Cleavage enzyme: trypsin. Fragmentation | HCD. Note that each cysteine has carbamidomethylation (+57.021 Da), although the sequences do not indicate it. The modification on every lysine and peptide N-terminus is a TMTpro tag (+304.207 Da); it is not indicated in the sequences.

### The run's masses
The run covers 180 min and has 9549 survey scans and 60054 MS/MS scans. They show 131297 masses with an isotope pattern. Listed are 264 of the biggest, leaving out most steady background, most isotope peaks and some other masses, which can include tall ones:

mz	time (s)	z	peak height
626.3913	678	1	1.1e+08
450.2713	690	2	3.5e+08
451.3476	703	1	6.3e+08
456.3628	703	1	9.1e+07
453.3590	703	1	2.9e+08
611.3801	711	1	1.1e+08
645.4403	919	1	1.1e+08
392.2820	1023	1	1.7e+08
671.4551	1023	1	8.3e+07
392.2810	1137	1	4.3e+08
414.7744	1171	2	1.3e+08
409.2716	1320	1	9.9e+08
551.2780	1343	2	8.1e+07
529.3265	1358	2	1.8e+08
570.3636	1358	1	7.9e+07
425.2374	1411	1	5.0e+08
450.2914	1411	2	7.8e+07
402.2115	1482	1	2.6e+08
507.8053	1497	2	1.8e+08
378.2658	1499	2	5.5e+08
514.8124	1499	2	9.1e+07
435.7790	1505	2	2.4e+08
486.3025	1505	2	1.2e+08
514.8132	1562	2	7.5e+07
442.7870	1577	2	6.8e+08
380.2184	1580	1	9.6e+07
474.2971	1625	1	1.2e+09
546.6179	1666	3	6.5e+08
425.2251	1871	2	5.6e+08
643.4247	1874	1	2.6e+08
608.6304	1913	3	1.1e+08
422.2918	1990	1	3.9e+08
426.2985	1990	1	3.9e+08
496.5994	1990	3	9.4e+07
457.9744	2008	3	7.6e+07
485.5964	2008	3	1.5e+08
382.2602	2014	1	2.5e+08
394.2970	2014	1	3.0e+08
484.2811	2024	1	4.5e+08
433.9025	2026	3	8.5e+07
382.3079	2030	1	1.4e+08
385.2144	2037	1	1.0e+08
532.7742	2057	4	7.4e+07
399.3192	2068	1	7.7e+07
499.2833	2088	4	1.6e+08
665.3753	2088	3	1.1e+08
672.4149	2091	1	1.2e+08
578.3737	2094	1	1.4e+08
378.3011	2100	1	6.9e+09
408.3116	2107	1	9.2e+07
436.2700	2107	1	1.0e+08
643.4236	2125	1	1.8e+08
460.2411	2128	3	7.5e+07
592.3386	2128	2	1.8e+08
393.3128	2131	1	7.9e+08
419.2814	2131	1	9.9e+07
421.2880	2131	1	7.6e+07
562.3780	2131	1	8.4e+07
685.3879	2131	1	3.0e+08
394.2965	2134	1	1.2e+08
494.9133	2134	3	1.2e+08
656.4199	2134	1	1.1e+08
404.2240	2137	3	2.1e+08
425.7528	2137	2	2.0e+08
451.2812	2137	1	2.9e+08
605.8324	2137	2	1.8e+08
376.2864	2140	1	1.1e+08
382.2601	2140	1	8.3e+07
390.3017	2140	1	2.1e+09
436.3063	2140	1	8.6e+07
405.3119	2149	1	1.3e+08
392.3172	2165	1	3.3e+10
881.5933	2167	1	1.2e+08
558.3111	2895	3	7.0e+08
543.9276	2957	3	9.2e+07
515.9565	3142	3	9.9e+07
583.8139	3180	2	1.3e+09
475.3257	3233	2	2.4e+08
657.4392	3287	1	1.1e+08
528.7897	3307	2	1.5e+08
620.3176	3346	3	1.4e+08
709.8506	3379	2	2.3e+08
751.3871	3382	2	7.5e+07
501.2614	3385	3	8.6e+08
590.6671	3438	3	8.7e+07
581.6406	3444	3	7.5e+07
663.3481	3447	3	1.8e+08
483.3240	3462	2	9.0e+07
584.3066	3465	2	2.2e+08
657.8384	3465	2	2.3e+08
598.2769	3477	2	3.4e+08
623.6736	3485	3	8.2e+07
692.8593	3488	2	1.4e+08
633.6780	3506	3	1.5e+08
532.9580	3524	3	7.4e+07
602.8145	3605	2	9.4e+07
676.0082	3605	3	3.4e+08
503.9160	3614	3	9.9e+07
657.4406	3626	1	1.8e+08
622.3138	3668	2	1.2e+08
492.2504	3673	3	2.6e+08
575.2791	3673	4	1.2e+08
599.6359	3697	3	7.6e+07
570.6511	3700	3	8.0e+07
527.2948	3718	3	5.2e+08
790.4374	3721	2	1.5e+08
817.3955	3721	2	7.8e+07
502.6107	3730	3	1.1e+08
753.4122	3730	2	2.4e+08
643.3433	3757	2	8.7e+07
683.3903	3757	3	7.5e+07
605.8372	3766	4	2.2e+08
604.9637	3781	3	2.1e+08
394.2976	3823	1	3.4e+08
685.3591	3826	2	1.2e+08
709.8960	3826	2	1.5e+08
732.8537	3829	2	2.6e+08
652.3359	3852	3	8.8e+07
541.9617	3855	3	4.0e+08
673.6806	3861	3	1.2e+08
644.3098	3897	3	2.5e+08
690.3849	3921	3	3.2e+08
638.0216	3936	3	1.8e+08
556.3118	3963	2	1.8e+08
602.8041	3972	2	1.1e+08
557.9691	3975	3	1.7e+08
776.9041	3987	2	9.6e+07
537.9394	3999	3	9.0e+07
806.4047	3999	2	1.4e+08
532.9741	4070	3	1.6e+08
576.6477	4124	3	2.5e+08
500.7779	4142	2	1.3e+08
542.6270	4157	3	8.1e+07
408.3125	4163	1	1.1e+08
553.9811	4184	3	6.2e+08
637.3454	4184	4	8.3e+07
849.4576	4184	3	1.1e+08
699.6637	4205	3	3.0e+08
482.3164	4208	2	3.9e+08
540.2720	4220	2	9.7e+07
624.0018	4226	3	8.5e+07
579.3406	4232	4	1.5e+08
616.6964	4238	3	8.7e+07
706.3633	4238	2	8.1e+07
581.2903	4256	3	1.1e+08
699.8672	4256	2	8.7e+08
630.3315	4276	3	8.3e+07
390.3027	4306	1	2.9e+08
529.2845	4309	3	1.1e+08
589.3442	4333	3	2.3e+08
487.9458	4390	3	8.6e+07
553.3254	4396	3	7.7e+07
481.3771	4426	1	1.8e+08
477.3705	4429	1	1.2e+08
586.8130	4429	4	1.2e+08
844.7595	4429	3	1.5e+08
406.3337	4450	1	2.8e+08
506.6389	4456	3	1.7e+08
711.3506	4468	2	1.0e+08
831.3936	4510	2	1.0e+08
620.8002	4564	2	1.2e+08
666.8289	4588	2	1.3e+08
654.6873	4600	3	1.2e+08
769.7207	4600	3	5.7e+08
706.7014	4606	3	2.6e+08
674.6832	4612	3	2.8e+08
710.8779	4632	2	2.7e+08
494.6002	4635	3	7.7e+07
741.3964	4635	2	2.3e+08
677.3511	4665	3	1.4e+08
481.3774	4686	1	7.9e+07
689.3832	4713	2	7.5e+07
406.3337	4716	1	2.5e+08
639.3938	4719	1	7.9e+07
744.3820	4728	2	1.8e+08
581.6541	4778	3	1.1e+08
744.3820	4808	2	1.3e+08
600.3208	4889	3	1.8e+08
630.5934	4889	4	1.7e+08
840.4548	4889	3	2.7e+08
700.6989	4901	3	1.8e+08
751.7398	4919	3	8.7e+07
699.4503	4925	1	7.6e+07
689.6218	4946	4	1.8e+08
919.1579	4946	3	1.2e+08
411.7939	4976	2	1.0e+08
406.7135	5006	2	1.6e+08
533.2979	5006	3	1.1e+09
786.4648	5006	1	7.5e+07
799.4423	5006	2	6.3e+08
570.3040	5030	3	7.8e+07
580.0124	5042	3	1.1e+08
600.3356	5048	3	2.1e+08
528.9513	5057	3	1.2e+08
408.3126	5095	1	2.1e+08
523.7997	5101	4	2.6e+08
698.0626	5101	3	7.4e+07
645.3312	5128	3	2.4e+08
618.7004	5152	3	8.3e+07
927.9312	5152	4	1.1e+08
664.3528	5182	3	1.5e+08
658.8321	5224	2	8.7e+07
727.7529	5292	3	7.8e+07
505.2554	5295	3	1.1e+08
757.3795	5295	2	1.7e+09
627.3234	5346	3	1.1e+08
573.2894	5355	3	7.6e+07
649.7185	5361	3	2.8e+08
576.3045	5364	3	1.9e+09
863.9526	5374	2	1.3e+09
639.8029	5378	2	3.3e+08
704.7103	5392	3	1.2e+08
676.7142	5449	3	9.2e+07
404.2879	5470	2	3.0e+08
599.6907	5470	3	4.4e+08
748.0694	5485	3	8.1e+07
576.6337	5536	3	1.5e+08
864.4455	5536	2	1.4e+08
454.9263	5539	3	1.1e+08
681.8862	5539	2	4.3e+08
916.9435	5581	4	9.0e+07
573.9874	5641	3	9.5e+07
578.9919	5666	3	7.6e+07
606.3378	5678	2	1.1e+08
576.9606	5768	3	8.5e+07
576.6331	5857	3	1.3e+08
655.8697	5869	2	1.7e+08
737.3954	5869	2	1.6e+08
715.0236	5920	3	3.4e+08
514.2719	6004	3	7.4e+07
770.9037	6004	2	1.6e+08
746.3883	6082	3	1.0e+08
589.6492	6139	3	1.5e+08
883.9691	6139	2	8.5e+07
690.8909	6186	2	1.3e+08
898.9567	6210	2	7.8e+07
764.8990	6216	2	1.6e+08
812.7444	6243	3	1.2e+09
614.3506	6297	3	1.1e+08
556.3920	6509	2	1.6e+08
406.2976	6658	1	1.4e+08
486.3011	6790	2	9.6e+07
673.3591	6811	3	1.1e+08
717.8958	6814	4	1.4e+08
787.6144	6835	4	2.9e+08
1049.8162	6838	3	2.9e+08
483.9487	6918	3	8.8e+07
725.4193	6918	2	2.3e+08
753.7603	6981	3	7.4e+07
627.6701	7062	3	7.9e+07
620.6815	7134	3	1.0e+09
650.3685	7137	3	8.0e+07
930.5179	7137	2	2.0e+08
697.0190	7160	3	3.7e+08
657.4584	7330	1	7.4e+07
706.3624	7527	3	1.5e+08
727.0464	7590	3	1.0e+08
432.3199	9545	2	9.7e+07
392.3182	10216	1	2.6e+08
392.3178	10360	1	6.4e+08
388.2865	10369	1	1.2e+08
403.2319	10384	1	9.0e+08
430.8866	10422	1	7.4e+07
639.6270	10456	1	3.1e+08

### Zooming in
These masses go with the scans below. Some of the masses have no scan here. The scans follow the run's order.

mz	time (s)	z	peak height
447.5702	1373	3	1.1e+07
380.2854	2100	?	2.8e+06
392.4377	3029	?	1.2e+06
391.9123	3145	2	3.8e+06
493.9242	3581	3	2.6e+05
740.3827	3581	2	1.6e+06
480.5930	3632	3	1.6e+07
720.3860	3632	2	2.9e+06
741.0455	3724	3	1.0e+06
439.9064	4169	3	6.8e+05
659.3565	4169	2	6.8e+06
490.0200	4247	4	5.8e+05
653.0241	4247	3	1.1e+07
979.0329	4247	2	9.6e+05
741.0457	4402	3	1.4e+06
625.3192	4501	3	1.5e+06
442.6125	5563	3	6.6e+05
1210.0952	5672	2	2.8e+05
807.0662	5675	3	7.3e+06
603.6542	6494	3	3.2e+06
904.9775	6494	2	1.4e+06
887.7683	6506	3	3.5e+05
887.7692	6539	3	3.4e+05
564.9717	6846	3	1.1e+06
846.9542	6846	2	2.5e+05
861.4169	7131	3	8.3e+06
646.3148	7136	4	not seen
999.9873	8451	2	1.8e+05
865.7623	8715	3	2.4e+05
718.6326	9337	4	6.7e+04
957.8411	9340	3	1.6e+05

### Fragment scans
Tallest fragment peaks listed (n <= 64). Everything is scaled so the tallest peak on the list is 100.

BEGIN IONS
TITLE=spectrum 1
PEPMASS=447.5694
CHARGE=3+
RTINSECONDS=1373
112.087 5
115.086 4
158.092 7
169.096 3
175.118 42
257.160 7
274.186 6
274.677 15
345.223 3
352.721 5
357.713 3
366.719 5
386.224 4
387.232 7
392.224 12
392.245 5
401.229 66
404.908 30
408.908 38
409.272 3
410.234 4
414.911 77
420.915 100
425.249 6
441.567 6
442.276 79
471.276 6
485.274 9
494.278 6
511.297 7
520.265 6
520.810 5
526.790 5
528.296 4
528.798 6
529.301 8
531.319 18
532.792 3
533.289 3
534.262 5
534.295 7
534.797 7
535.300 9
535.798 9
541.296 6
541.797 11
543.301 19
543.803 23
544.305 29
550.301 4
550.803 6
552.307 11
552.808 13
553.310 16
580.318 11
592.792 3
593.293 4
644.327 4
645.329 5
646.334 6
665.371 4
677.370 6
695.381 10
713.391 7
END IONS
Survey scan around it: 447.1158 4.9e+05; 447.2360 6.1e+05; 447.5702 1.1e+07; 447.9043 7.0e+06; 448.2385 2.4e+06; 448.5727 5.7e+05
Peak assignments: 175.118 y1; 274.186 y2; 345.223 y3; 442.276 y4; 392.245 b1; 274.677 b2++; 366.719 b4++; 534.262 b7++; 158.092 y1-NH3; 257.160 y2-NH3; 425.249 y4-NH3; 511.297 y5-H3PO4; 695.381 y7-H3PO4; 531.319 b2-NH3; 357.713 b4-H2O++; 401.229 b5-H3PO4++; 485.274 b7-H3PO4++; 414.911 precursor-H3PO4+++; 441.567 precursor-H2O+++; 169.096 internal-PA; 112.087 imm. R-NH3
Potential peptides:
1) SRPSS[+79.9663]PAVR (confidence 75%)
2) SRPS[+79.9663]SPAVR (confidence 20%)
The fragments leave the site open.

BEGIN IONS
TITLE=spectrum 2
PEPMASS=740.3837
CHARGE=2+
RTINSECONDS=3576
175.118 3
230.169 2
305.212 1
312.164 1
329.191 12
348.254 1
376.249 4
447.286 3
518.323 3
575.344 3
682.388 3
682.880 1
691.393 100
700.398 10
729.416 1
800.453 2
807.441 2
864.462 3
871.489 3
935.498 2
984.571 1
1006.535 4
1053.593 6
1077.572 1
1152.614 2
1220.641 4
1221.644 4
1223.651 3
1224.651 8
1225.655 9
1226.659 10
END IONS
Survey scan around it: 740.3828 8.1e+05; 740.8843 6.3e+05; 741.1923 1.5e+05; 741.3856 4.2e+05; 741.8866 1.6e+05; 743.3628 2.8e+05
Peak assignments: 175.118 y1; 329.191 y3; 376.249 b1; 447.286 b2; 518.323 b3; 575.344 b4; 729.416 b6; 800.453 b7; 871.489 b8; 984.571 b9; 312.164 y3-NH3; 807.441 y9-H3PO4; 864.462 y10-H3PO4; 935.498 y11-H3PO4; 1006.535 y12-H3PO4; 1053.593 b10-H3PO4; 348.254 a1; 691.393 precursor-H3PO4++; 305.212 tag ion
Potential peptides:
1) AAAGPGAALS[+79.9663]PGR (confidence 99%)

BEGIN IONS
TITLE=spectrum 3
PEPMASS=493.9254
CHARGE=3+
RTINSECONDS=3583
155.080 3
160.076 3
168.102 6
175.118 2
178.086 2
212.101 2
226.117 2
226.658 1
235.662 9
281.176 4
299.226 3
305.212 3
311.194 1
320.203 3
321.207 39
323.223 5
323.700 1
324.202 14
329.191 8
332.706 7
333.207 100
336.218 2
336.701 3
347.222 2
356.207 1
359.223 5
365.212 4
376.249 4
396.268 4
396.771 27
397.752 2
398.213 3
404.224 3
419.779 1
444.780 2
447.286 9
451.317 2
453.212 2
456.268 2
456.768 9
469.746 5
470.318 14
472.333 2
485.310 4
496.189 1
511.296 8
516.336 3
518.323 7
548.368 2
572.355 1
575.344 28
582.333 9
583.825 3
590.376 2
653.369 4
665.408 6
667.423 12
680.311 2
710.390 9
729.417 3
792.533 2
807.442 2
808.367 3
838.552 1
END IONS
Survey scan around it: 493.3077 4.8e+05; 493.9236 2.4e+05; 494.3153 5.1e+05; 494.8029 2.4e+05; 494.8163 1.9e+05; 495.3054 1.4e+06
Same neutral mass as scan 2, in a different charge state and at about the same time. Recurring here: scan 2's b1, b2, b3, b4, b6, y1 and y3.
Peak assignments: 175.118 y1; 329.191 y3; 496.189 y4; 680.311 y6; 808.367 y8; 453.212 y9++; 376.249 b1; 447.286 b2; 518.323 b3; 575.344 b4; 729.417 b6; 398.213 y4-H3PO4; 511.296 y5-H3PO4; 582.333 y6-H3PO4; 653.369 y7-H3PO4; 710.390 y8-H3PO4; 807.442 y9-H3PO4; 404.224 y9-H3PO4++; 212.101 internal-GPG; 226.117 internal-AGP; 305.212 tag ion
Potential peptides:
1) AAAGPGAALS[+79.9663]PGR (confidence 98%)

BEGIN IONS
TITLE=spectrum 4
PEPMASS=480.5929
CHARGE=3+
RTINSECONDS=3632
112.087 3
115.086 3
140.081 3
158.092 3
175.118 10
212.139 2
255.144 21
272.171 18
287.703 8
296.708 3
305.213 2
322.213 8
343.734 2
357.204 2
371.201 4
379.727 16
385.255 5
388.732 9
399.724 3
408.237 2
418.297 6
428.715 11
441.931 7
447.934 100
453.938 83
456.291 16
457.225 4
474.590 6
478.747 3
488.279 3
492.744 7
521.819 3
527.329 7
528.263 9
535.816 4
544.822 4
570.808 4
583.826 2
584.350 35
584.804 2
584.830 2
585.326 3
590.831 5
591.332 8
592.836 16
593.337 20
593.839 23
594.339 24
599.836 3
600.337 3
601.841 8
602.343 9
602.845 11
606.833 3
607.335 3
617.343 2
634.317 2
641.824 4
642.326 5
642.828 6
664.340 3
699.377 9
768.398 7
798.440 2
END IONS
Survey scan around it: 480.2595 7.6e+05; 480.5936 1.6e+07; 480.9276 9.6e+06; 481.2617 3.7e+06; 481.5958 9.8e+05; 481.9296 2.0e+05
Peak assignments: 175.118 y1; 272.171 y2; 385.255 y3; 456.291 y4; 527.329 y5; 584.350 y6; 699.377 y7; 418.297 b1; 287.703 b2++; 371.201 b3++; 428.715 b4++; 457.225 b5++; 492.744 b6++; 528.263 b7++; 584.804 b8++; 158.092 y1-NH3; 255.144 y2-NH3; 768.398 y8-H3PO4; 322.213 b3-H3PO4++; 379.727 b4-H3PO4++; 408.237 b5-H3PO4++; 535.816 b8-H3PO4++; 447.934 precursor-H3PO4+++; 474.590 precursor-H2O+++; 112.087 imm. R-NH3; 305.213 tag ion
Potential peptides:
1) LRS[+79.9663]DGAAIPR (confidence 99%)

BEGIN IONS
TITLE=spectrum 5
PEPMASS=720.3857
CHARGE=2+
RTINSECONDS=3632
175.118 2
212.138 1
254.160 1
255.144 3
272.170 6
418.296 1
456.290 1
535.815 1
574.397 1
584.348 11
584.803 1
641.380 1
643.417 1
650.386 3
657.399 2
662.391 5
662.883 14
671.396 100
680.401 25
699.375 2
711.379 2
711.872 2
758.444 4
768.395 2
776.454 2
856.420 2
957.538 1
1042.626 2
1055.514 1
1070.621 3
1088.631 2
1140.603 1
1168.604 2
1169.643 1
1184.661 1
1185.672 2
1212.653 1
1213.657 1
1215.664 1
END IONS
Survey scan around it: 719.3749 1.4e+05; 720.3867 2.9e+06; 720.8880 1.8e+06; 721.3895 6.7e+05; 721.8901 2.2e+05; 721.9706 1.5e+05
Same neutral mass as scan 4, in a different charge state and at about the same time. Shared peaks include scan 4's b1, b8++, y1, y2, y4, y6 and y7.
Peak assignments: 175.118 y1; 272.170 y2; 456.290 y4; 584.348 y6; 699.375 y7; 418.296 b1; 574.397 b2; 856.420 b4; 1055.514 b7; 1168.604 b8; 584.803 b8++; 254.160 y2-H2O; 255.144 y2-NH3; 768.395 y8-H3PO4; 643.417 b3-H3PO4; 758.444 b4-H3PO4; 957.538 b7-H3PO4; 1070.621 b8-H3PO4; 535.815 b8-H3PO4++; 1140.603 a8; 671.396 precursor-H3PO4++; 711.379 precursor-H2O++; 711.872 precursor-NH3++
Potential peptides:
1) LRS[+79.9663]DGAAIPR (confidence 99%)

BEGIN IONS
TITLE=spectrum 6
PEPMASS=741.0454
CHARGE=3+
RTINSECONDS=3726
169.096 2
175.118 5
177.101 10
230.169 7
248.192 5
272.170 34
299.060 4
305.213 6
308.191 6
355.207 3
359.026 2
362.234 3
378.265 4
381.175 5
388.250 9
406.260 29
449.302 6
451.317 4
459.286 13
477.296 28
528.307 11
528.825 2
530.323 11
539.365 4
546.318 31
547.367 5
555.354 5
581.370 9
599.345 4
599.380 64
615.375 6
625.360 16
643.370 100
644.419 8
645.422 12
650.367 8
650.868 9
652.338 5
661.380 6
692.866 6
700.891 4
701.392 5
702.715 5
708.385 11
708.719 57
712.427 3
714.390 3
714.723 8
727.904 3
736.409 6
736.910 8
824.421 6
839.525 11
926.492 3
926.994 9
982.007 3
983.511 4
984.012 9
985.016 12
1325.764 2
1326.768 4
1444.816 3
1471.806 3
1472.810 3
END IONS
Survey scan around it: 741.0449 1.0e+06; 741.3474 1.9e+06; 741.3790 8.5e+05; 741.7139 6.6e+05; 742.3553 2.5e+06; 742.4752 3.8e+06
Peak assignments: 175.118 y1; 272.170 y2; 528.825 b7++; 650.367 b9++; 700.891 b10++; 1471.806 b11; 736.409 b11++; 355.207 y3-H3PO4; 652.338 y6-H3PO4; 824.421 y8-H3PO4; 926.492 b15-H3PO4++; 708.385 precursor-H3PO4+++; 305.213 tag ion; 650.868 b9++ iso1; 701.392 b10++ iso1; 736.910 b11++ iso1; 1472.810 b11 iso1
Potential peptides:
1) QRPASLVQDTAPAET[+79.9663]PR (confidence 90%)

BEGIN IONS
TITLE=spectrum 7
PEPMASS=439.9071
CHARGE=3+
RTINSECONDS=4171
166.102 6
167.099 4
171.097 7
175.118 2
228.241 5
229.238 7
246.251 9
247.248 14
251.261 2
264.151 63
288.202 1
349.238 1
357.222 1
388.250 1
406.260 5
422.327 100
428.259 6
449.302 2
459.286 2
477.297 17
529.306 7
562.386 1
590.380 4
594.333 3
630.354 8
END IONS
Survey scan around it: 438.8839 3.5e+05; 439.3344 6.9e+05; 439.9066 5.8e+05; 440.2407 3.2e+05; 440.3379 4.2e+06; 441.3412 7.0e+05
Peak assignments: 175.118 y1; 288.202 y2; 406.260 b1; 477.297 b2; 590.380 b3; 357.222 y3-H3PO4; 428.259 y4-H3PO4; 529.306 y5-H3PO4; 630.354 y6-H3PO4; 459.286 b2-H2O; 449.302 a2; 562.386 a3
Potential peptides:
1) TAITTAS[+79.9663]IR (confidence 90%)
2) TAITT[+79.9663]ASIR (confidence 5%)
The fragments leave the site open.

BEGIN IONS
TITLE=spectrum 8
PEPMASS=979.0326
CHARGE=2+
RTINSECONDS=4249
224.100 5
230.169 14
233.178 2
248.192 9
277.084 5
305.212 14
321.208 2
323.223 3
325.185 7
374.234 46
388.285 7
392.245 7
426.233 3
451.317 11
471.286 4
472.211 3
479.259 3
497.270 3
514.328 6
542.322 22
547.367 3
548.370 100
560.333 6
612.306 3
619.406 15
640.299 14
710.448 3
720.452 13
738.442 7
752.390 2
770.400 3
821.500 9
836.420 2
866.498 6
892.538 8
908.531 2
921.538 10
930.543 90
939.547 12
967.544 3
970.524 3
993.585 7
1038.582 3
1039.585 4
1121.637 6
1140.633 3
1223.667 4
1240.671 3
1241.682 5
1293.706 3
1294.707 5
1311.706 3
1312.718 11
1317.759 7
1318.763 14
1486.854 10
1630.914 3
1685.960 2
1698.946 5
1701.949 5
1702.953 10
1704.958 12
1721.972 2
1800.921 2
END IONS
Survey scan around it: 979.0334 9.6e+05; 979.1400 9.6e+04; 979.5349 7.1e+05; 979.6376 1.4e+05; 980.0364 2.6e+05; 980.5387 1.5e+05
Peak assignments: 451.317 y1; 548.370 y2; 619.406 y3; 720.452 y4; 821.500 y5; 892.538 y6; 993.585 y7; 1121.637 y8; 1317.759 y10; 472.211 b1; 640.299 b3; 836.420 b5; 471.286 b2-H3PO4; 542.322 b3-H3PO4; 738.442 b5-H3PO4; 866.498 b6-H3PO4; 967.544 b7-H3PO4; 1038.582 b8-H3PO4; 1240.671 b10-H3PO4; 1311.706 b11-H3PO4; 612.306 a3; 970.524 precursor-NH3++; 325.185 internal-PVQ; 426.233 internal-PVQT; 497.270 internal-PVQTA; 305.212 tag ion; 1039.585 b8-H3PO4 iso1
Potential peptides:
1) S[+79.9663]PAPVQTATTAPK (confidence 99%)

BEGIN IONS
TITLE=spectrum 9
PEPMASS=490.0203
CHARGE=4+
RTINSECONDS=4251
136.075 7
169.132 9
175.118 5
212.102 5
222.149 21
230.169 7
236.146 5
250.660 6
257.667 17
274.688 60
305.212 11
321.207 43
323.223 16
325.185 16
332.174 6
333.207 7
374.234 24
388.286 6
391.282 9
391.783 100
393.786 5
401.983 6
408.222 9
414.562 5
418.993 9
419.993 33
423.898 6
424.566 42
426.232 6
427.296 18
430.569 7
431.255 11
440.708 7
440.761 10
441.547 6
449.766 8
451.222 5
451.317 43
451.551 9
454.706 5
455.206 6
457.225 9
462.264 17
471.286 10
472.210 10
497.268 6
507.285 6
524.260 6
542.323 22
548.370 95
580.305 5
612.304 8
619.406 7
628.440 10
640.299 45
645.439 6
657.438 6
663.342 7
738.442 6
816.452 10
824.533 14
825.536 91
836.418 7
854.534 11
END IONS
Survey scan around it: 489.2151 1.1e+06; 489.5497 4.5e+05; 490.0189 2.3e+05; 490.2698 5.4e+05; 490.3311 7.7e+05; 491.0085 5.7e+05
Same neutral mass as scan 8, at another charge and at about the same time. Recurring here: that scan's b1, b3, b5, y1, y2 and y3.
Peak assignments: 451.317 y1; 548.370 y2; 274.688 y2++; 619.406 y3; 472.210 b1; 640.299 b3; 836.418 b5; 471.286 b2-H3PO4; 542.323 b3-H3PO4; 738.442 b5-H3PO4; 612.304 a3; 325.185 internal-PVQ; 426.232 internal-PVQT; 497.268 internal-PVQTA; 305.212 tag ion
Potential peptides:
1) S[+79.9663]PAPVQTATTAPK (confidence 99%)

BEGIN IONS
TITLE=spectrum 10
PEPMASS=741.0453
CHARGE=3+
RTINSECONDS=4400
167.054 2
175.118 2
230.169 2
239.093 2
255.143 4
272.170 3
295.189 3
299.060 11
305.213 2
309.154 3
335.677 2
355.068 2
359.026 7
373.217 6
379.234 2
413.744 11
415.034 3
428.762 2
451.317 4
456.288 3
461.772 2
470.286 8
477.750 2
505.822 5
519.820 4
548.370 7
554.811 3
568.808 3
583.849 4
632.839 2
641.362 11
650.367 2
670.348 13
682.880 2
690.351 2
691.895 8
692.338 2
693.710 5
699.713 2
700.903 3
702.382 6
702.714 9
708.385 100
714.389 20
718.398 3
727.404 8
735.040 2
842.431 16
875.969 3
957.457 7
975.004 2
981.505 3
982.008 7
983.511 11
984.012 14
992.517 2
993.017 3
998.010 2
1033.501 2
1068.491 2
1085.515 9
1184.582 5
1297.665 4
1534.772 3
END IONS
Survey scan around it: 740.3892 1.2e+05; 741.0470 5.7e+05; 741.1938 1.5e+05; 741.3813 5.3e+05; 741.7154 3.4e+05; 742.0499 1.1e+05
Peak assignments: 175.118 y1; 272.170 y2; 373.217 y3; 670.348 y6; 335.677 y6++; 842.431 y8; 957.457 y9; 1085.515 y10; 1184.582 y11; 1297.665 y12; 295.189 b2++; 379.234 b4++; 568.808 b7++; 632.839 b8++; 690.351 b9++; 255.143 y2-NH3; 1068.491 y10-NH3; 413.744 b5-H3PO4++; 470.286 b6-H3PO4++; 519.820 b7-H3PO4++; 583.849 b8-H3PO4++; 641.362 b9-H3PO4++; 727.404 b11-H3PO4++; 875.969 b14-H3PO4++; 708.385 precursor-H3PO4+++; 735.040 precursor-H2O+++; 305.213 tag ion
Potential peptides:
1) QRPAS[+79.9663]LVQDTAPAETPR (confidence 98%)

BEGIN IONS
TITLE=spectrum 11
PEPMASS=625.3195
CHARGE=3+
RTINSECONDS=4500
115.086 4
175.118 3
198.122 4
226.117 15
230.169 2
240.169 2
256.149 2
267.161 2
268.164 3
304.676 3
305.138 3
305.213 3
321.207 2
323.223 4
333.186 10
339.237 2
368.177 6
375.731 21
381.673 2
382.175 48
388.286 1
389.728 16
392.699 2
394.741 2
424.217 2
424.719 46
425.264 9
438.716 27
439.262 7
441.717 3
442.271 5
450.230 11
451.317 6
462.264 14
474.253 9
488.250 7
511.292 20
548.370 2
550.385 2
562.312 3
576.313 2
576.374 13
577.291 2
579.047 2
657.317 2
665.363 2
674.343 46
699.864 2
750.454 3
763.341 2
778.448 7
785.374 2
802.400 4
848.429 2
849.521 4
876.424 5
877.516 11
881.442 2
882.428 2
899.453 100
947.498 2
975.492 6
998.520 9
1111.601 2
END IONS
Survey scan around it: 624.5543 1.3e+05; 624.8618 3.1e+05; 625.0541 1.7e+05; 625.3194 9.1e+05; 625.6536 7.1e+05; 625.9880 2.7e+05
Peak assignments: 175.118 y1; 462.264 y4; 577.291 y5; 674.343 y6; 802.400 y7; 899.453 y8; 450.230 y8++; 998.520 y9; 1111.601 y10; 442.271 b1; 305.138 b2++; 763.341 b4; 382.175 b4++; 876.424 b5; 438.716 b5++; 975.492 b6; 488.250 b6++; 657.317 y6-NH3; 785.374 y7-NH3; 392.699 y7-H2O++; 881.442 y8-H2O; 882.428 y8-NH3; 441.717 y8-NH3++; 511.292 b2-H3PO4; 256.149 b2-H3PO4++; 304.676 b3-H3PO4++; 665.363 b4-H3PO4; 333.186 b4-H3PO4++; 778.448 b5-H3PO4; 389.728 b5-H3PO4++; 877.516 b6-H3PO4; 439.262 b6-H3PO4++; 848.429 a5; 947.498 a6; 198.122 internal-PQ-CO; 226.117 internal-PQ; 268.164 internal-PGL; 305.213 tag ion
Potential peptides:
1) HS[+79.9663]PGLVPQPDSSLR (confidence 99%)

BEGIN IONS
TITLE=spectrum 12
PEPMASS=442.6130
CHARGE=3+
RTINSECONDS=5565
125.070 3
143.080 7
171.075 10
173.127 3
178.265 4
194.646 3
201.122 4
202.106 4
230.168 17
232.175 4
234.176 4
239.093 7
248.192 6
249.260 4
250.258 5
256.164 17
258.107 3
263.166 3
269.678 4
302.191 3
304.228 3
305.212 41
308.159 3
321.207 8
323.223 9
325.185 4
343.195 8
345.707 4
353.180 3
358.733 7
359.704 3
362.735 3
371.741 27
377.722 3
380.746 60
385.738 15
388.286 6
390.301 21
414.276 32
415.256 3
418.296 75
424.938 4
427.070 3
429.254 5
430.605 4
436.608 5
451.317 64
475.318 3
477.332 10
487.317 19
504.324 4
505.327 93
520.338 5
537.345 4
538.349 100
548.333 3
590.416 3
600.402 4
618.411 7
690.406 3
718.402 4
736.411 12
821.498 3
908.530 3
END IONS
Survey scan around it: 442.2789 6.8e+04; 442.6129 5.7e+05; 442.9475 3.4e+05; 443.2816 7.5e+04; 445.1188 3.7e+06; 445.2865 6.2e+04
Peak assignments: 451.317 y1; 538.349 y2; 269.678 y2++; 821.498 y5; 908.530 y6; 418.296 b1; 505.327 b2; 618.411 b3; 520.338 y2-H2O; 690.406 y4-H2O; 345.707 y4-H2O++; 487.317 b2-H2O; 600.402 b3-H2O; 390.301 a1; 477.332 a2; 590.416 a3; 436.608 precursor-H2O+++; 143.080 internal-S[-18.0106]T-CO; 171.075 internal-S[-18.0106]T; 173.127 internal-SL-CO; 201.122 internal-SL; 258.107 internal-S[-18.0106]TS; 305.212 tag ion
Potential peptides:
1) LSLS[-18.0106]TSK (confidence 50%)
2) LSLST[-18.0106]SK (confidence 40%)
The fragments leave the site open.

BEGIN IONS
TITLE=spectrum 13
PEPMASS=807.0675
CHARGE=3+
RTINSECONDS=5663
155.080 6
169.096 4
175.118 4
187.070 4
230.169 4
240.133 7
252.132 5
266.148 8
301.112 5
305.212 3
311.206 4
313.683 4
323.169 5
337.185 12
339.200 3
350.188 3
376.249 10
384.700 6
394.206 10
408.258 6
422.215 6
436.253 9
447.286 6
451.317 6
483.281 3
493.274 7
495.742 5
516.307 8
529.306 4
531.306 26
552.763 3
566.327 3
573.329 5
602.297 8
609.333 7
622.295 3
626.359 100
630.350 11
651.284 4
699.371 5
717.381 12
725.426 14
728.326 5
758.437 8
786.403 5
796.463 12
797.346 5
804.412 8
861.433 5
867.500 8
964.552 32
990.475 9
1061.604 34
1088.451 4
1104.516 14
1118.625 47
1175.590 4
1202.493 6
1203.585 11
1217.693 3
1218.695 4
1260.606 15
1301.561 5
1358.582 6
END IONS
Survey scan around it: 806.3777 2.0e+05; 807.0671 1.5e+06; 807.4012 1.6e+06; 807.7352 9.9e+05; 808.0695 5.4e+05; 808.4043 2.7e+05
Peak assignments: 175.118 y1; 529.306 y5; 626.359 y6; 313.683 y6++; 725.426 y7; 796.463 y8; 867.500 y9; 964.552 y10; 1061.604 y11; 531.306 y11++; 1118.625 y12; 1217.693 y13; 376.249 b1; 447.286 b2; 728.326 b5; 1088.451 b9; 1202.493 b10; 1301.561 b11; 1358.582 b12; 609.333 y6-NH3; 516.307 b3-H3PO4; 573.329 b4-H3PO4; 630.350 b5-H3PO4; 717.381 b6-H3PO4; 797.346 b6-H2O; 804.412 b7-H3PO4; 861.433 b8-H3PO4; 990.475 b9-H3PO4; 1104.516 b10-H3PO4; 1203.585 b11-H3PO4; 1260.606 b12-H3PO4; 155.080 internal-GP; 169.096 internal-PA; 187.070 internal-GE; 240.133 internal-PAA; 252.132 internal-GPP; 266.148 internal-PPA; 301.112 internal-GEN; 323.169 internal-GPPA; 337.185 internal-PPAA; 339.200 internal-PAAV; 436.253 internal-PPAAV; 493.274 internal-PAAVPG; 305.212 tag ion; 1218.695 y13 iso1
Potential peptides:
1) AAS[+79.9663]GGSSGENVGPPAAVPGPLSR (confidence 99%)

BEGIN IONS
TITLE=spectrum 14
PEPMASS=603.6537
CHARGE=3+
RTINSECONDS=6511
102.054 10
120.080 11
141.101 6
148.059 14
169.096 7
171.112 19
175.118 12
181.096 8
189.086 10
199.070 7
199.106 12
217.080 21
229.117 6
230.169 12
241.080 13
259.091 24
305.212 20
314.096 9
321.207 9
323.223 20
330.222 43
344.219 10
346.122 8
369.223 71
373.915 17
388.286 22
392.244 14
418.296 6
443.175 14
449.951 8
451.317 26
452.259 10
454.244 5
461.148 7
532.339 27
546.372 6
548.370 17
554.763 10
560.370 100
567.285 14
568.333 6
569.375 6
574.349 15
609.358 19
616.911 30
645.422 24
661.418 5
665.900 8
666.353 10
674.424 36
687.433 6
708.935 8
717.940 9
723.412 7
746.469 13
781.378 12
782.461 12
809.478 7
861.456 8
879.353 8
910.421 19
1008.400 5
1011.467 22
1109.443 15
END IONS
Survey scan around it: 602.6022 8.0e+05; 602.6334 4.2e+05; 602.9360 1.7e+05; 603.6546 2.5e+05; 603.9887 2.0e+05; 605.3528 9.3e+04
Peak assignments: 148.059 y1; 392.244 b1; 609.358 b5++; 665.900 b6++; 723.412 b7++; 259.091 y2-H2O; 346.122 y3-H2O; 461.148 y4-H2O; 574.349 b3-H3PO4; 687.433 b4-H3PO4; 560.370 b5-H3PO4++; 616.911 b6-H3PO4++; 674.424 b7-H3PO4++; 717.940 b8-H3PO4++; 782.461 b9-H3PO4++; 661.418 internal-KLD; 102.054 imm. E; 305.212 tag ion
Potential peptides:
1) SIS[+79.9663]LKLDSEE (confidence 90%)

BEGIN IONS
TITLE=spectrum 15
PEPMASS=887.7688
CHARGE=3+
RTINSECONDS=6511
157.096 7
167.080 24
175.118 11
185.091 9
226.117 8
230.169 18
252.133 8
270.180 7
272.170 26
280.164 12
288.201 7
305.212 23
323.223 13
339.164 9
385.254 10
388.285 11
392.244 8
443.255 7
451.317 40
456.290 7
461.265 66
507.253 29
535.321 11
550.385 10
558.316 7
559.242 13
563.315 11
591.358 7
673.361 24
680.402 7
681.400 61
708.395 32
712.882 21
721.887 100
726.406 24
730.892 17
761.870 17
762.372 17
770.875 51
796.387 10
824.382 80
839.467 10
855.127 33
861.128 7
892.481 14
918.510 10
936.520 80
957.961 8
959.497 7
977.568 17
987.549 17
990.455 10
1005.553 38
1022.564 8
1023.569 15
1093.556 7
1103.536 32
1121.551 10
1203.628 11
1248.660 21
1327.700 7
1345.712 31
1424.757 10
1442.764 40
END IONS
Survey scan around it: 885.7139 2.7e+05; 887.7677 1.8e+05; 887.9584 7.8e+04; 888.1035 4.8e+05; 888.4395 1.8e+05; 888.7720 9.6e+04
Peak assignments: 175.118 y1; 272.170 y2; 385.254 y3; 456.290 y4; 681.400 y6; 839.467 y8; 936.520 y9; 770.875 y15++; 392.244 b1; 559.242 b2; 824.382 b5; 1121.551 b8; 918.510 y9-H2O; 1248.660 y13-H3PO4; 1345.712 y14-H3PO4; 673.361 y14-H3PO4++; 1442.764 y15-H3PO4; 721.887 y15-H3PO4++; 761.870 y15-H2O++; 461.265 b2-H3PO4; 558.316 b3-H3PO4; 726.406 b5-H3PO4; 990.455 b7-H2O; 1023.569 b8-H3PO4; 796.387 a5; 1093.556 a8; 157.096 internal-PS-CO; 167.080 internal-PS-H2O; 185.091 internal-PS; 226.117 internal-PQ; 252.133 internal-PPG; 339.164 internal-PPGS; 563.315 internal-PPAPSL; 305.212 tag ion; 762.372 y15-H2O++ iso1
Potential peptides:
1) SS[+79.9663]PPAPSLPPGSVS[+79.9663]PGTPQALPR (confidence 95%)

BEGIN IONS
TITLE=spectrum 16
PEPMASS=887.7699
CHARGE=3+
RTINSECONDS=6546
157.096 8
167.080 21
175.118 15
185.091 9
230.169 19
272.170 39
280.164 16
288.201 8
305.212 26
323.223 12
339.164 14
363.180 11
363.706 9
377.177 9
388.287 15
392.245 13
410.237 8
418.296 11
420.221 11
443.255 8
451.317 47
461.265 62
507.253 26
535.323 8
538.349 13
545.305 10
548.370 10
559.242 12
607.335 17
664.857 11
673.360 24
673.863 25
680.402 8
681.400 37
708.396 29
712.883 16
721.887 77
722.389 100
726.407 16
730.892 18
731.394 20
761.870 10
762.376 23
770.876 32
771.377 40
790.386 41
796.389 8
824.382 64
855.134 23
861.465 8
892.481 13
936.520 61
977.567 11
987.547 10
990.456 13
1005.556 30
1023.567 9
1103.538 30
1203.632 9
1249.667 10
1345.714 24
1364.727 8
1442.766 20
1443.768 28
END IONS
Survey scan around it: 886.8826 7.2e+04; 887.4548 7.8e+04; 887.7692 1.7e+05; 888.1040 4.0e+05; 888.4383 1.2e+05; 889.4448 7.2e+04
The same precursor as scan 15. The peaks in common include scan 15's b1, b2, b5, y1, y2, y6, y9 and y15++.
Peak assignments: 175.118 y1; 272.170 y2; 681.400 y6; 936.520 y9; 770.876 y15++; 392.245 b1; 559.242 b2; 824.382 b5; 1345.714 y14-H3PO4; 673.360 y14-H3PO4++; 1442.766 y15-H3PO4; 721.887 y15-H3PO4++; 761.870 y15-H2O++; 461.265 b2-H3PO4; 726.407 b5-H3PO4; 990.456 b7-H2O; 1023.567 b8-H3PO4; 796.389 a5; 157.096 internal-PS-CO; 167.080 internal-PS-H2O; 185.091 internal-PS; 339.164 internal-PPGS; 410.237 internal-PQAL; 305.212 tag ion; 673.863 y14-H3PO4++ iso1; 722.389 y15-H3PO4++ iso1; 771.377 y15++ iso1; 1443.768 y15-H3PO4 iso1
Potential peptides:
1) SS[+79.9663]PPAPSLPPGSVS[+79.9663]PGTPQALPR (confidence 85%)
2) another sequence or form (confidence 15%)

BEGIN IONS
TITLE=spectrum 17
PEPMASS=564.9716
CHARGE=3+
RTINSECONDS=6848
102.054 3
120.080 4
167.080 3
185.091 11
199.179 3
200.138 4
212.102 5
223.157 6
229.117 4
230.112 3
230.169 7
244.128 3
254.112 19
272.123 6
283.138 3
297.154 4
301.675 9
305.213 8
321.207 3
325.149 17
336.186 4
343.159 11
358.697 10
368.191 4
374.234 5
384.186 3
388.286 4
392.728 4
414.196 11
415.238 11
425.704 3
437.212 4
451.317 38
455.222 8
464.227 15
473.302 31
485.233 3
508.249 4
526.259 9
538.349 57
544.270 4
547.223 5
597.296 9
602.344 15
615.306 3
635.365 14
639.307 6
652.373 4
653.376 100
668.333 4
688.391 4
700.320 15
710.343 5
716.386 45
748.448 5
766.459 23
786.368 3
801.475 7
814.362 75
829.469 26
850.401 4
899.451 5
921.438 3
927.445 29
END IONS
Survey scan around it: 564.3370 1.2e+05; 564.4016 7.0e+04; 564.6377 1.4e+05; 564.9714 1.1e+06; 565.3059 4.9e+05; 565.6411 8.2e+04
Peak assignments: 451.317 y1; 538.349 y2; 653.376 y3; 766.459 y4; 700.320 b3; 814.362 b4; 927.445 b5; 635.365 y3-H2O; 748.448 y4-H2O; 473.302 b2-H3PO4; 602.344 b3-H3PO4; 716.386 b4-H3PO4; 829.469 b5-H3PO4; 786.368 a4; 899.451 a5; 229.117 internal-VE; 325.149 internal-VEN-H2O; 343.159 internal-VEN; 102.054 imm. E; 305.213 tag ion
Potential peptides:
1) S[+79.9663]VENLLDSK (confidence 98%)

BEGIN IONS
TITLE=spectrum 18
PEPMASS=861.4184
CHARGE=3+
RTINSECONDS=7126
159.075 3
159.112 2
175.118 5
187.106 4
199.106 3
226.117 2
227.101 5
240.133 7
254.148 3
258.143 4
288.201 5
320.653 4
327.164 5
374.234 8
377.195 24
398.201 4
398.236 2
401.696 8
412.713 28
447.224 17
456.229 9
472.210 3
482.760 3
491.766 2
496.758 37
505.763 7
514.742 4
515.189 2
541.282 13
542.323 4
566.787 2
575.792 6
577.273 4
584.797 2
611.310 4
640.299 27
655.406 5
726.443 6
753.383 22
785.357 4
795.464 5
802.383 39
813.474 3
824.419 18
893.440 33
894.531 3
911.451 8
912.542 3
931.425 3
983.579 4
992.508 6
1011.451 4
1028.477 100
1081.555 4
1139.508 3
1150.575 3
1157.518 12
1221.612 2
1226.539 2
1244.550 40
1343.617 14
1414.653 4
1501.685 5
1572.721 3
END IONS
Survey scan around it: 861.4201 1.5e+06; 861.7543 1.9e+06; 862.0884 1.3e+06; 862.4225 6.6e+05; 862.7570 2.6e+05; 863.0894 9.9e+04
Peak assignments: 175.118 y1; 288.201 y2; 577.273 y4; 802.383 y6; 401.696 y6++; 931.425 y7; 1028.477 y8; 514.742 y8++; 1157.518 y9; 1244.550 y10; 1343.617 y11; 1414.653 y12; 1501.685 y13; 1572.721 y14; 472.210 b1; 640.299 b3; 753.383 b4; 824.419 b5; 911.451 b6; 1081.555 b8; 785.357 y6-NH3; 1011.451 y8-NH3; 1139.508 y9-H2O; 1226.539 y10-H2O; 542.323 b3-H3PO4; 655.406 b4-H3PO4; 726.443 b5-H3PO4; 813.474 b6-H3PO4; 893.440 b6-H2O; 912.542 b7-H3PO4; 992.508 b7-H2O; 983.579 b8-H3PO4; 1150.575 b9-H2O; 1221.612 b10-H2O; 159.075 internal-AS; 159.112 internal-SV-CO; 187.106 internal-SV; 199.106 internal-EP-CO; 226.117 internal-PQ; 227.101 internal-EP; 240.133 internal-ASV-H2O; 258.143 internal-ASV; 515.189 internal-EPQC
Potential peptides:
1) S[+79.9663]PALASVASAVSEPEPQCELR (confidence 99%)

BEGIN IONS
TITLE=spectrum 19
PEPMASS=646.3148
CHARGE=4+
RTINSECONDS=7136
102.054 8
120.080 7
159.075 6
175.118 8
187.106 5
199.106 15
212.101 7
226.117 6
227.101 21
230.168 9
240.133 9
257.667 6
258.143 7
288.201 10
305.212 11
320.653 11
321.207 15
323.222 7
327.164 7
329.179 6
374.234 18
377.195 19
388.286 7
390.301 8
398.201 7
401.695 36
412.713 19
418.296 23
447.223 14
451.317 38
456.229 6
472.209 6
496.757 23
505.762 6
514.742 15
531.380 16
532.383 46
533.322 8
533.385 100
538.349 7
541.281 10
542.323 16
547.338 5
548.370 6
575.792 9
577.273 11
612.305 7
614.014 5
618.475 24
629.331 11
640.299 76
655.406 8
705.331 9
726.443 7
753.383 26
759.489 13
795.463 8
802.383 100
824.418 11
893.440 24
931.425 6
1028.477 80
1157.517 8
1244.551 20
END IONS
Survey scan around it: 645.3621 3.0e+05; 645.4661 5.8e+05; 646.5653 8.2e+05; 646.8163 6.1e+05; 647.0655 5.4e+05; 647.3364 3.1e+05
The same neutral mass as scan 18, at another charge and at about the same time. The peaks in common include scan 18's y4, y6, y6++, y7, y8, y8++, y9 and y10.
Peak assignments: 175.118 y1; 288.201 y2; 577.273 y4; 705.331 y5; 802.383 y6; 401.695 y6++; 931.425 y7; 1028.477 y8; 514.742 y8++; 1157.517 y9; 1244.551 y10; 472.209 b1; 640.299 b3; 753.383 b4; 824.418 b5; 542.323 b3-H3PO4; 655.406 b4-H3PO4; 726.443 b5-H3PO4; 893.440 b6-H2O; 612.305 a3; 159.075 internal-AS; 187.106 internal-SV; 199.106 internal-EP-CO; 226.117 internal-PQ; 227.101 internal-EP; 240.133 internal-ASV-H2O; 258.143 internal-ASV; 329.179 internal-ASVA; 102.054 imm. E; 305.212 tag ion
Potential peptides:
1) S[+79.9663]PALASVASAVSEPEPQCELR (confidence 99%)

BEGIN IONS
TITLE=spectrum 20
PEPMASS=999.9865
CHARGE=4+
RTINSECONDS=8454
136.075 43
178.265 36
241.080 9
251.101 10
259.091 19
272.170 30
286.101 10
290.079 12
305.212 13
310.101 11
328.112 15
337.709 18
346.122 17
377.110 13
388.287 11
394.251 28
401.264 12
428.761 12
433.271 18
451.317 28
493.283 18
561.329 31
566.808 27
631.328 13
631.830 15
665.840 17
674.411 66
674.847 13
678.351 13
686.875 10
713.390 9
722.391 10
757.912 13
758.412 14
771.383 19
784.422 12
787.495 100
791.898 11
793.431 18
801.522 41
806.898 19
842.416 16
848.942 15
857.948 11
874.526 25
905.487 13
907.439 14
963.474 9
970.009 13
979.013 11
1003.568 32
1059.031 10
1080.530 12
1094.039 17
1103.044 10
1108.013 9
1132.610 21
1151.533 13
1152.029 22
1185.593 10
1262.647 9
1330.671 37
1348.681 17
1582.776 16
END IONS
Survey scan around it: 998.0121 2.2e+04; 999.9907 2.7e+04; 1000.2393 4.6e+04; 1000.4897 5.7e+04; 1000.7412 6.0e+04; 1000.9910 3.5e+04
Peak assignments: 272.170 y2; 801.522 y4; 401.264 y4++; 678.351 y9++; 771.383 y11++; 806.898 y12++; 842.416 y13++; 963.474 y15++; 1108.013 y17++; 1151.533 y18++; 433.271 b1; 561.329 b2; 674.411 b3; 787.495 b4; 874.526 b5; 1003.568 b6; 1132.610 b7; 1348.681 b9; 1582.776 b11; 686.875 y10-H3PO4++; 722.391 y11-H3PO4++; 757.912 y12-H3PO4++; 793.431 y13-H3PO4++; 857.948 y14-H3PO4++; 979.013 y16-H3PO4++; 1059.031 y17-H3PO4++; 1330.671 b9-H2O; 241.080 internal-EE-H2O; 251.101 internal-SY; 259.091 internal-EE; 290.079 internal-CE; 328.112 internal-SEE-H2O; 346.122 internal-SEE; 377.110 internal-SCE; 136.075 imm. Y; 305.212 tag ion; 758.412 y12-H3PO4++ iso1; 1152.029 y18++ iso1
Potential peptides:
1) QQLLSEEESYALSCEIEAAADANTTS[+79.9663]PKPR (confidence 85%)
2) QQLLSEEESYALSCEIEAAADANTT[+79.9663]SPKPR (confidence 5%)
3) QQLLSEEESYALSCEIEAAADANT[+79.9663]TSPKPR (confidence 5%)
The fragments leave the site open.

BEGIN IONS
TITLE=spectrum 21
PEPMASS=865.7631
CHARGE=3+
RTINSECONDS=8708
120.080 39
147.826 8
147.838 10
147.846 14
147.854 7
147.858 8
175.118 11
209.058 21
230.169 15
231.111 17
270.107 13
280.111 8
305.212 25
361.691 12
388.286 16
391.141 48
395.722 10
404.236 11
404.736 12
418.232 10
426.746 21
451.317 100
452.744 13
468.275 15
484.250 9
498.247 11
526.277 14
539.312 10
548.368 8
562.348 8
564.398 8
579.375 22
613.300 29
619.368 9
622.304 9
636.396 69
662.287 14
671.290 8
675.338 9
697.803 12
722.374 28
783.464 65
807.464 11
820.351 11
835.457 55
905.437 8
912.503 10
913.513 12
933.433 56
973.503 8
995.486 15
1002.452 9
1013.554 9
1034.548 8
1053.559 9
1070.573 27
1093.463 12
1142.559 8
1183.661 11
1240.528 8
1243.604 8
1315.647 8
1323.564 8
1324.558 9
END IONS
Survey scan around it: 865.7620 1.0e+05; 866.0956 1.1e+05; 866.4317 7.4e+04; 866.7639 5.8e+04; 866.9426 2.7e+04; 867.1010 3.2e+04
Peak assignments: 451.317 y1; 579.375 y2; 636.396 y3; 783.464 y4; 912.503 y5; 1013.554 y6; 1070.573 y7; 1183.661 y8; 468.275 b1; 539.312 b2; 820.351 b4; 933.433 b5; 1093.463 b6; 1240.528 b7; 562.348 y2-NH3; 619.368 y3-NH3; 722.374 b4-H3PO4; 835.457 b5-H3PO4; 995.486 b6-H3PO4; 1142.559 b7-H3PO4; 1243.604 b8-H3PO4; 1323.564 b8-H2O; 1324.558 b8-NH3; 905.437 a5; 120.080 imm. F; 305.212 tag ion
Potential peptides:
1) YAS[+79.9663]NICFTALGTEFGQK (confidence 99%)

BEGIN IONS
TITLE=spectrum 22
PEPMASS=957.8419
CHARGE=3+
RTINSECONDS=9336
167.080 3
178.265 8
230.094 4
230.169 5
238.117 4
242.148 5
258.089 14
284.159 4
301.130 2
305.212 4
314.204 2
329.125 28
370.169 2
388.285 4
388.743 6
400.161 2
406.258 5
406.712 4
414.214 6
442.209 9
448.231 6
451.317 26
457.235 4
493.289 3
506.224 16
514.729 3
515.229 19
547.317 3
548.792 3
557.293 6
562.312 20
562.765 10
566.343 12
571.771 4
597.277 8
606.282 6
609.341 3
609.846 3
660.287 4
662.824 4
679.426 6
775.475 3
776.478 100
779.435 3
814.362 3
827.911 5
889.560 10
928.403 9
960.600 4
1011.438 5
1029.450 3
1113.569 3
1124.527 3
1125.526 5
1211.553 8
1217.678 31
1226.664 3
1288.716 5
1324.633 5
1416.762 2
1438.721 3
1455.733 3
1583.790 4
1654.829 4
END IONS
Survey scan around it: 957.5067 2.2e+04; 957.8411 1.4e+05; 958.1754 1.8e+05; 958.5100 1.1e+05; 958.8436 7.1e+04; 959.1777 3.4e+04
Peak assignments: 451.317 y1; 566.343 y2; 679.426 y3; 776.478 y4; 388.743 y4++; 889.560 y5; 960.600 y6; 1217.678 y8; 609.341 y8++; 1288.716 y9; 1416.762 y10; 406.258 b1; 493.289 b2; 660.287 b3; 814.362 b5; 928.403 b6; 1029.450 b7; 1455.733 b11; 1583.790 b12; 1654.829 b13; 562.312 b3-H3PO4; 1011.438 b7-H2O; 1124.527 b8-H2O; 1211.553 b9-H2O; 1324.633 b10-H2O; 230.094 internal-PC-CO; 242.148 internal-LQ; 258.089 internal-PC; 314.204 internal-LSL; 329.125 internal-APC; 370.169 internal-PGNT; 400.161 internal-APCA; 442.209 internal-PCAL; 305.212 tag ion; 609.846 y8++ iso1
Potential peptides:
1) TSS[+79.9663]PGNTLSLLQAPCALPLDK (confidence 98%)

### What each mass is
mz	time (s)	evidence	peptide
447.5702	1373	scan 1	SRPSS[+79.9663]PAVR (site uncertain)
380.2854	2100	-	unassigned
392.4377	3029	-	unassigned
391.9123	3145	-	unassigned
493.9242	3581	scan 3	AAAGPGAALS[+79.9663]PGR
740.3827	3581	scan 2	AAAGPGAALS[+79.9663]PGR
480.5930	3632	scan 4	LRS[+79.9663]DGAAIPR
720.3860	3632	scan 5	LRS[+79.9663]DGAAIPR
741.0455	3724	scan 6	QRPASLVQDTAPAET[+79.9663]PR
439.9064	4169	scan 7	TAITTAS[+79.9663]IR (site uncertain)
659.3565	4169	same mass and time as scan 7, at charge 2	TAITTAS[+79.9663]IR (site uncertain)
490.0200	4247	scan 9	S[+79.9663]PAPVQTATTAPK
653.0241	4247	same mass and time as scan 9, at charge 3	S[+79.9663]PAPVQTATTAPK
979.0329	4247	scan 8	S[+79.9663]PAPVQTATTAPK
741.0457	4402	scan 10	QRPAS[+79.9663]LVQDTAPAETPR
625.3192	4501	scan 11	HS[+79.9663]PGLVPQPDSSLR
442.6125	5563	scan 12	LSLS[-18.0106]TSK (site uncertain)
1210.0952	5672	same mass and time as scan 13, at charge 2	AAS[+79.9663]GGSSGENVGPPAAVPGPLSR
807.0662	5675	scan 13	AAS[+79.9663]GGSSGENVGPPAAVPGPLSR
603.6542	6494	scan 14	SIS[+79.9663]LKLDSEE
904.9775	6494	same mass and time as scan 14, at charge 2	SIS[+79.9663]LKLDSEE
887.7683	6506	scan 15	SS[+79.9663]PPAPSLPPGSVS[+79.9663]PGTPQALPR
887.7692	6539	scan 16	SS[+79.9663]PPAPSLPPGSVS[+79.9663]PGTPQALPR
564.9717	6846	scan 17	S[+79.9663]VENLLDSK
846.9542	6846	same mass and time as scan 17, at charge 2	S[+79.9663]VENLLDSK
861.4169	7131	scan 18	S[+79.9663]PALASVASAVSEPEPQCELR
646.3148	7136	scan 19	S[+79.9663]PALASVASAVSEPEPQCELR
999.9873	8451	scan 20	QQLLSEEESYALSCEIEAAADANTTS[+79.9663]PKPR (site uncertain)
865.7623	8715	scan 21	YAS[+79.9663]NICFTALGTEFGQK
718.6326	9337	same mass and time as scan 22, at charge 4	TSS[+79.9663]PGNTLSLLQAPCALPLDK
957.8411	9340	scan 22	TSS[+79.9663]PGNTLSLLQAPCALPLDK